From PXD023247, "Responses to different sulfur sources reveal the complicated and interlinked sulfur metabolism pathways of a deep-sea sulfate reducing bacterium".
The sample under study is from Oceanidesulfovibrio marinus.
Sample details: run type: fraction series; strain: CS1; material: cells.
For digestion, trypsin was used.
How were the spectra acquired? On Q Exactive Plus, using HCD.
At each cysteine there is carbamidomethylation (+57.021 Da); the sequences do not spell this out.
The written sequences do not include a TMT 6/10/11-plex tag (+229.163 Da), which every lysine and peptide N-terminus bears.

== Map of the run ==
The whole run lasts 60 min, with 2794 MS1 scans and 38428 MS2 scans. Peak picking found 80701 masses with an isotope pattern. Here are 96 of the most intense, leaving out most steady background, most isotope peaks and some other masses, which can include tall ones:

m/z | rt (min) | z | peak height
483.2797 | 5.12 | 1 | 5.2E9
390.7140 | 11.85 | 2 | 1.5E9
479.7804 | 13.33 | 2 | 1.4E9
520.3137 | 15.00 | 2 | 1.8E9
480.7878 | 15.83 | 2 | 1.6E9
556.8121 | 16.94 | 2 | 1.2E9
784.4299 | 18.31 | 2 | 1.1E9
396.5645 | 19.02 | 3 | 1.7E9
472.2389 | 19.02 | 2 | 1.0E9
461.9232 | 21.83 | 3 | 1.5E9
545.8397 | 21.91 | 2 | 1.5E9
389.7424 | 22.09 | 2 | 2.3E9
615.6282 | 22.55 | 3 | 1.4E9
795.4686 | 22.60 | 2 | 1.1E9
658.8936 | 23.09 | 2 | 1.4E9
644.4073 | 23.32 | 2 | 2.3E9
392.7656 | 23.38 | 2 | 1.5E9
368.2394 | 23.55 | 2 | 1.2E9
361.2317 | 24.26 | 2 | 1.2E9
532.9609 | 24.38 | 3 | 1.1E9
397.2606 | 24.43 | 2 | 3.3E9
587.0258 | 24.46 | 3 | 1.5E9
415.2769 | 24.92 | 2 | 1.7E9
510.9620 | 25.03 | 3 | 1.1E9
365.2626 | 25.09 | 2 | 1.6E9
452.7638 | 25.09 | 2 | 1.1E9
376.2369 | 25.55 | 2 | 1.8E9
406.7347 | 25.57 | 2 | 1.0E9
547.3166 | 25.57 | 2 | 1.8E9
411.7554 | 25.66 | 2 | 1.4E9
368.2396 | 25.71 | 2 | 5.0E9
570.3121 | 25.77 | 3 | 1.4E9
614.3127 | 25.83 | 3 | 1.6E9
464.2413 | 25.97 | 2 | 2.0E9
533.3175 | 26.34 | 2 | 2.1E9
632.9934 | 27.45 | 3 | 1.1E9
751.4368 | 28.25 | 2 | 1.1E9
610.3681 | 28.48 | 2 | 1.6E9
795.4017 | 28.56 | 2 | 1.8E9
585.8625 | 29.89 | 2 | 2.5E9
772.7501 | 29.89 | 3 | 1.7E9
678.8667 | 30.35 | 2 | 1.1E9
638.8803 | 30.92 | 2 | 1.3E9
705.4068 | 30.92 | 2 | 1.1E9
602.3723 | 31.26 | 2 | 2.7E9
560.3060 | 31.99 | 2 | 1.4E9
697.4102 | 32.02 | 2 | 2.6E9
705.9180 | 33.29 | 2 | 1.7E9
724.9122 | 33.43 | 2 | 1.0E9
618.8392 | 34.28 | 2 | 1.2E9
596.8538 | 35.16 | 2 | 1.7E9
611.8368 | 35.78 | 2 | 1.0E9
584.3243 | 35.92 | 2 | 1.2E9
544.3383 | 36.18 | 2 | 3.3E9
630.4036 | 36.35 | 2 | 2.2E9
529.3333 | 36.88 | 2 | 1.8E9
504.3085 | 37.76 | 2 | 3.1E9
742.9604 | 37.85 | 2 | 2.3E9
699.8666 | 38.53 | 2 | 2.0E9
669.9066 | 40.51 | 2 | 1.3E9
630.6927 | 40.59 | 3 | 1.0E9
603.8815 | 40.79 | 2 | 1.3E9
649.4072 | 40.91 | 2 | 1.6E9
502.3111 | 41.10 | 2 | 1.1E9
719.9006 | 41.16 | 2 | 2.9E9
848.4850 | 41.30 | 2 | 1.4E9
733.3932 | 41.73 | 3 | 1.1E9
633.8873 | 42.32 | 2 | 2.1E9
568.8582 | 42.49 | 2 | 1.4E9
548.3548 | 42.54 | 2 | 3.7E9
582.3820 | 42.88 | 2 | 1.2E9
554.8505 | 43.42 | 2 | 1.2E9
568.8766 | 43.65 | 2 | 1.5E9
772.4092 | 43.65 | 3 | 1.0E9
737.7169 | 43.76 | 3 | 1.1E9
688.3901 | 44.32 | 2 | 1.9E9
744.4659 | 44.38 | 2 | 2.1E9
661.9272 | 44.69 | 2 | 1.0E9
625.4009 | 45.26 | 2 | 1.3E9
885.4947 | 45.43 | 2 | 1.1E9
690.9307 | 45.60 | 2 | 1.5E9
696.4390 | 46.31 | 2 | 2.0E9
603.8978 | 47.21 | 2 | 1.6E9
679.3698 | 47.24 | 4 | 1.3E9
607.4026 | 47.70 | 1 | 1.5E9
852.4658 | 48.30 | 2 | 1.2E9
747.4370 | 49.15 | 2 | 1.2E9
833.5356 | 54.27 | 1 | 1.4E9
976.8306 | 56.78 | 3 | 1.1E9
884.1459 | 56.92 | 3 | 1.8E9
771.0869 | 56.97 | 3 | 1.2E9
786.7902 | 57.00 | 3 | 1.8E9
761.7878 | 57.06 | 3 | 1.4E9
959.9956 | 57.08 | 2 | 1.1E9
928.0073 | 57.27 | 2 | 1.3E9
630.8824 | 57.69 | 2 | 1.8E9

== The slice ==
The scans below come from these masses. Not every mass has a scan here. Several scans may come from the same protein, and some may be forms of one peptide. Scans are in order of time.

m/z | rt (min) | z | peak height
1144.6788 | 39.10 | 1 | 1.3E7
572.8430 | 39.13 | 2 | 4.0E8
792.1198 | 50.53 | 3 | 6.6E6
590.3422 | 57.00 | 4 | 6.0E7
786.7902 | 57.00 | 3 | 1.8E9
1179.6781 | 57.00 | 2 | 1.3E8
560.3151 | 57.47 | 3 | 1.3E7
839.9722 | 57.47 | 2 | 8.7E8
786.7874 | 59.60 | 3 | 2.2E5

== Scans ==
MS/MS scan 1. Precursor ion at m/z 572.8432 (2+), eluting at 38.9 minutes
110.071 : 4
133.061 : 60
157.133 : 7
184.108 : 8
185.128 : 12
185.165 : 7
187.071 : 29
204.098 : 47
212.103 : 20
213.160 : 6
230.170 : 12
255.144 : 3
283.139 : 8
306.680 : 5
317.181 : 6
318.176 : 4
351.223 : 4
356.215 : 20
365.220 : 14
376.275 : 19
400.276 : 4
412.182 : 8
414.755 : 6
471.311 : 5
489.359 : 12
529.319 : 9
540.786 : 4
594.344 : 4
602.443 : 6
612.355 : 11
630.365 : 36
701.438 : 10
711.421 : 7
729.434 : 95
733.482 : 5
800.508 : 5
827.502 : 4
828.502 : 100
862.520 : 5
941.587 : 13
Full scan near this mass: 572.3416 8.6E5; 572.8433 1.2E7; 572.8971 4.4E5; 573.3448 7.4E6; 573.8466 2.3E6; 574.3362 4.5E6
Best match: GIETVVIAN [0.99]
Peak labels:
* 133.061 = y1
* 157.133 = int. IA-CO
* 185.128 = int. IA
* 185.165 = int. VI-CO
* 187.071 = y2-NH3
* 204.098 = y2
* 213.160 = int. VI
* 230.170 = whole tag
* 317.181 = y3
* 400.276 = b2
* 529.319 = b3
* 612.355 = b4-H2O
* 630.365 = b4
* 701.438 = a5
* 711.421 = b5-H2O
* 729.434 = b5
* 800.508 = a6
* 828.502 = b6
* 941.587 = b7

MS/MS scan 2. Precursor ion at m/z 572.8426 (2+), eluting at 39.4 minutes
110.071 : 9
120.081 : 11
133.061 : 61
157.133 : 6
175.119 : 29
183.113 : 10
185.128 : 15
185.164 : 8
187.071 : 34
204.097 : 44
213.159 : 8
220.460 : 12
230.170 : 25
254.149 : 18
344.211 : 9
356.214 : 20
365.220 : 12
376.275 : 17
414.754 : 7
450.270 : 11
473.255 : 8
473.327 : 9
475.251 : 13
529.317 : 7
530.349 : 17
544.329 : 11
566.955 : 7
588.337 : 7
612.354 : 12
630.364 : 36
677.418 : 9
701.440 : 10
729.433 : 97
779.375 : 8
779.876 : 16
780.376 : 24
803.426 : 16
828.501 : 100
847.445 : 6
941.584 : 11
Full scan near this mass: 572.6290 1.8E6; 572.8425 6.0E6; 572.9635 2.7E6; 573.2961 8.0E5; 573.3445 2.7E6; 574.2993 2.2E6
Same precursor as scan 1. Shared peaks include scan 1's b3, b4, b5, b6, b7, y1 and y2.
Best match: GIETVVIAN [0.99]
Peak labels:
* 133.061 = y1
* 157.133 = int. IA-CO
* 185.128 = int. IA
* 185.164 = int. VI-CO
* 187.071 = y2-NH3
* 204.097 = y2
* 213.159 = int. VI
* 230.170 = whole tag
* 529.317 = b3
* 612.354 = b4-H2O
* 630.364 = b4
* 701.440 = a5
* 729.433 = b5
* 828.501 = b6
* 941.584 = b7

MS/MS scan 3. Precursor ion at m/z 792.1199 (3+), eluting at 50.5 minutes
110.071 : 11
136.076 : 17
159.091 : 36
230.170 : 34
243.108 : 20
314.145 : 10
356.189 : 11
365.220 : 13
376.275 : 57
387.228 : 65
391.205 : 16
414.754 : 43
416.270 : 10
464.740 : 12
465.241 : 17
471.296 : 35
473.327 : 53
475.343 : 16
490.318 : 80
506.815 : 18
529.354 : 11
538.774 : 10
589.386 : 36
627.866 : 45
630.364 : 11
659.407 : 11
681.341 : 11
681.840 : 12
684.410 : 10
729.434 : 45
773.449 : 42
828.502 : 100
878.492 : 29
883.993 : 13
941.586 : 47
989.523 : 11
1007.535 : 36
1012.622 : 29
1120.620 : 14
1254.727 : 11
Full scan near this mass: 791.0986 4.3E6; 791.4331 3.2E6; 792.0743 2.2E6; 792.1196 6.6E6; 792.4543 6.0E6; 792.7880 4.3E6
Against scan 1, the neutral mass is about 1229.67 Da heavier. The peaks in common include that scan's b4, b5, b6 and b7.
Best match: GIETVVIANQIESW(ox)VNK [0.75]
Peak labels:
* 159.091 = immonium W
* 230.170 = whole tag
* 243.108 = int. NQ
* 314.145 = int. ANQ
* 356.189 = int. NQI
* 376.275 = y1
* 490.318 = y2
* 589.386 = y3
* 630.364 = b4
* 729.434 = b5
* 773.449 = y4-H2O
* 828.502 = b6
* 878.492 = y5
* 941.586 = b7
* 989.523 = y6-H2O
* 1007.535 = y6
* 1012.622 = b8
* 1120.620 = y7
* 1254.727 = b10

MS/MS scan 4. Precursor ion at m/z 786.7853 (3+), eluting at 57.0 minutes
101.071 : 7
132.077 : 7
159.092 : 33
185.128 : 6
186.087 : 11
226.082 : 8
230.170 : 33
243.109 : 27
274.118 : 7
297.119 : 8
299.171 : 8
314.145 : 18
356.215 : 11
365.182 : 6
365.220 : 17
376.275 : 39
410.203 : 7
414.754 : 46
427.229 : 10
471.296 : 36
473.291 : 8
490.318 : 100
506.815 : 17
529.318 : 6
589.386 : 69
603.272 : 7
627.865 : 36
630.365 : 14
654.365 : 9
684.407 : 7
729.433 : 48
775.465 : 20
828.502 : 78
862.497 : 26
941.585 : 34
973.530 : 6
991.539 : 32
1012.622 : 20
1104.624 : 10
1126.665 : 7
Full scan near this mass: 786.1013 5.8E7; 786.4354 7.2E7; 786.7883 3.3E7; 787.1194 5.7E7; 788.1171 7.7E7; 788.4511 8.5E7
Against scan 1, this peptide measures about 1213.66 Da heavier. The peaks in common include that scan's b3, b4, b5, b6 and b7.
Best match: GIETVVIANQIESWVNK [0.99]
Peak labels:
* 101.071 = immonium Q
* 159.092 = immonium W
* 185.128 = int. IA
* 186.087 = int. AN
* 230.170 = whole tag
* 243.109 = int. NQ
* 274.118 = int. SW
* 299.171 = int. IAN
* 314.145 = int. ANQ
* 376.275 = y1
* 427.229 = int. IANQ
* 473.291 = y2-NH3
* 490.318 = y2
* 529.318 = b3
* 589.386 = y3
* 630.365 = b4
* 729.433 = b5
* 775.465 = y4
* 828.502 = b6
* 862.497 = y5
* 941.585 = b7
* 973.530 = y6-H2O
* 991.539 = y6
* 1012.622 = b8
* 1104.624 = y7
* 1126.665 = b9

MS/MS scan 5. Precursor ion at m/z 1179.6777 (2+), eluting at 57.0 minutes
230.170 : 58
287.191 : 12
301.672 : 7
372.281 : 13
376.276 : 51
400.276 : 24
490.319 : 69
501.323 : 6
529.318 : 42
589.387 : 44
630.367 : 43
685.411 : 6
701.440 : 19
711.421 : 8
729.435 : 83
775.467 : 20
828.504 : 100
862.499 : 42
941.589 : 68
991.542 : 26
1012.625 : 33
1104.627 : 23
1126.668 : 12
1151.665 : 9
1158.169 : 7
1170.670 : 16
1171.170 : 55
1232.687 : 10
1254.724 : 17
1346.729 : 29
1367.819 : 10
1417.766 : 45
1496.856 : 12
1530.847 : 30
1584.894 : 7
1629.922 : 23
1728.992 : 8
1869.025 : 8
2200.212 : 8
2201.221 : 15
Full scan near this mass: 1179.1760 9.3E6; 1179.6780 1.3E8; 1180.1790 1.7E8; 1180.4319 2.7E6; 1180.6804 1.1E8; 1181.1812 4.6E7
Same neutral mass as scan 4, in a different charge state and at about the same time. Recurring here: that scan's b9, y1, y2, y3, y4, y5, y6 and y7.
Best match: GIETVVIANQIESWVNK [0.99]
Peak labels:
* 230.170 = whole tag
* 287.191 = b1
* 372.281 = a2
* 376.276 = y1
* 400.276 = b2
* 490.319 = y2
* 501.323 = a3
* 529.318 = b3
* 589.387 = y3
* 630.367 = b4
* 701.440 = a5
* 711.421 = b5-H2O
* 729.435 = b5
* 775.467 = y4
* 828.504 = b6
* 862.499 = y5
* 941.589 = b7
* 991.542 = y6
* 1012.625 = b8
* 1104.627 = y7
* 1126.668 = b9
* 1170.670 = precursor-H2O^2
* 1171.170 = precursor-NH3^2
* 1232.687 = y8
* 1254.724 = b10
* 1346.729 = y9
* 1367.819 = b11
* 1417.766 = y10
* 1496.856 = b12
* 1530.847 = y11
* 1629.922 = y12
* 1728.992 = y13
* 1869.025 = b15

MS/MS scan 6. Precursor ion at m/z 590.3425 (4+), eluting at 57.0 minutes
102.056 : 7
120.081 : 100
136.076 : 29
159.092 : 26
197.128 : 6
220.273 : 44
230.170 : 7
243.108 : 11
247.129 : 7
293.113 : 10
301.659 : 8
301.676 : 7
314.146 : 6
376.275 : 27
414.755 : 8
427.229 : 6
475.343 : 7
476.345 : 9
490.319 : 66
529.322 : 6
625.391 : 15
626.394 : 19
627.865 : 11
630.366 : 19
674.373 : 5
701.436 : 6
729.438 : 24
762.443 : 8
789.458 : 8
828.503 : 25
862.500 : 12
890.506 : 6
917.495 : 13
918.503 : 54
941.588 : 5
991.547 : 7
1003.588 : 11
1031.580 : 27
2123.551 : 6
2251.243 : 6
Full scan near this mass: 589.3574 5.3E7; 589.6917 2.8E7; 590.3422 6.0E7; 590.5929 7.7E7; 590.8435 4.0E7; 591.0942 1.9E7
The same neutral mass as scan 5, at another charge and at about the same time. The peaks in common include that scan's b4, b5, b6, b7, y1, y2, y5 and y6.
Best match: GIETVVIANQIESWVNK [0.99]
Peak labels:
* 102.056 = immonium E
* 159.092 = immonium W
* 230.170 = whole tag
* 314.146 = int. ANQ
* 376.275 = y1
* 427.229 = int. IANQ
* 490.319 = y2
* 529.322 = b3
* 630.366 = b4
* 701.436 = a5
* 729.438 = b5
* 828.503 = b6
* 862.500 = y5
* 941.588 = b7
* 991.547 = y6

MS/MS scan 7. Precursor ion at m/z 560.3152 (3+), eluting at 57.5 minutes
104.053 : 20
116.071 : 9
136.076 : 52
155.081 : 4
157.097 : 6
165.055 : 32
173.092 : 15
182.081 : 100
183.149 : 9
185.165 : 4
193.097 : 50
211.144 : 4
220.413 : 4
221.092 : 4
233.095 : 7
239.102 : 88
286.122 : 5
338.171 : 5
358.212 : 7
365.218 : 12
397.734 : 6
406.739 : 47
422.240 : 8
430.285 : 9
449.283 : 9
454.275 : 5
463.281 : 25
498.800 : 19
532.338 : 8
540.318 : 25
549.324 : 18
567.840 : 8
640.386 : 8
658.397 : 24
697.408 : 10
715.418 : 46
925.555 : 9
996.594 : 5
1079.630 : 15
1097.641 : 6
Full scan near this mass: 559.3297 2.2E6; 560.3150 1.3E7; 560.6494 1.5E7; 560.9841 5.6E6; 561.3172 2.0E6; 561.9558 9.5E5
Best match: SIEVGPLATMLVGY [0.99]
Peak labels:
* 104.053 = immonium M
* 136.076 = immonium Y
* 155.081 = int. GP
* 157.097 = int. VG
* 173.092 = int. AT
* 182.081 = y1
* 183.149 = int. PL-CO
* 211.144 = int. PL
* 221.092 = y2-H2O
* 233.095 = int. TM
* 239.102 = y2
* 338.171 = y3
* 430.285 = b2
* 640.386 = b4-H2O
* 658.397 = b4
* 697.408 = b5-H2O
* 715.418 = b5
* 925.555 = b7
* 996.594 = b8
* 1079.630 = b9-H2O
* 1097.641 = b9

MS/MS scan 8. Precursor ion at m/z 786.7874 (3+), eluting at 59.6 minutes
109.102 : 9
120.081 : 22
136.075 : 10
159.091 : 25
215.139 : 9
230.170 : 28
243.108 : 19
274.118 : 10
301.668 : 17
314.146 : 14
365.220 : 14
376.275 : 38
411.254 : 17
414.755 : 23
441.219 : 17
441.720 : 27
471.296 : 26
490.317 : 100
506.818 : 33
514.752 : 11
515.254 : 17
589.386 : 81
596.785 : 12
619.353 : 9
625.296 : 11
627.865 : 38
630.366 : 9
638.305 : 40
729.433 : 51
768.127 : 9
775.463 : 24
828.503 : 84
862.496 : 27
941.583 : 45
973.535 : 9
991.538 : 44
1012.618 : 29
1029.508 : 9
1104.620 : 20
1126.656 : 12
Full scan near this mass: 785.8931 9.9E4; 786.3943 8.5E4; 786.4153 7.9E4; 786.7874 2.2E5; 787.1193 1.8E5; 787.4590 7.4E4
Same neutral mass as scan 5, in a different charge state, but 3 min later. Shared peaks include scan 5's b9, y1, y2, y3, y4, y5, y6 and y7.
Best match: GIETVVIANQIESWVNK [0.99]
Peak labels:
* 159.091 = immonium W
* 230.170 = whole tag
* 243.108 = int. NQ
* 274.118 = int. SW
* 314.146 = int. ANQ
* 376.275 = y1
* 490.317 = y2
* 589.386 = y3
* 630.366 = b4
* 729.433 = b5
* 775.463 = y4
* 828.503 = b6
* 862.496 = y5
* 941.583 = b7
* 973.535 = y6-H2O
* 991.538 = y6
* 1012.618 = b8
* 1104.620 = y7
* 1126.656 = b9

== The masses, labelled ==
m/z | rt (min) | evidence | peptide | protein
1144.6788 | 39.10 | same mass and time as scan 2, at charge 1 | GIETVVIAN | Periplasmic [NiFe] hydrogenase large subunit (A0A6P1ZIP9)
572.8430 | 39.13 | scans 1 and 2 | GIETVVIAN | Periplasmic [NiFe] hydrogenase large subunit (A0A6P1ZIP9)
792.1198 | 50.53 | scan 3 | GIETVVIANQIESW(ox)VNK (uncertain) | Periplasmic [NiFe] hydrogenase large subunit (A0A6P1ZIP9), if the peptide is right
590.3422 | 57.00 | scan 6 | GIETVVIANQIESWVNK | Periplasmic [NiFe] hydrogenase large subunit (A0A6P1ZIP9)
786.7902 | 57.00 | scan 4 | GIETVVIANQIESWVNK | Periplasmic [NiFe] hydrogenase large subunit (A0A6P1ZIP9)
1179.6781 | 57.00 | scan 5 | GIETVVIANQIESWVNK | Periplasmic [NiFe] hydrogenase large subunit (A0A6P1ZIP9)
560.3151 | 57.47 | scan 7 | SIEVGPLATMLVGY | Periplasmic [NiFe] hydrogenase large subunit (A0A6P1ZIP9)
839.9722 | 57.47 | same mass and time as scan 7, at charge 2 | SIEVGPLATMLVGY | Periplasmic [NiFe] hydrogenase large subunit (A0A6P1ZIP9)
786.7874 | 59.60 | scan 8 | GIETVVIANQIESWVNK | Periplasmic [NiFe] hydrogenase large subunit (A0A6P1ZIP9)

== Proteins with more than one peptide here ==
- Scans 1, 2, 4, 5, 6, 7 and 8: 3 peptides of Periplasmic [NiFe] hydrogenase large subunit (DQK91_07035, A0A6P1ZIP9). These scans cover residues 369-382 and 418-434 of its 554 residues. Scan 3 may belong here too.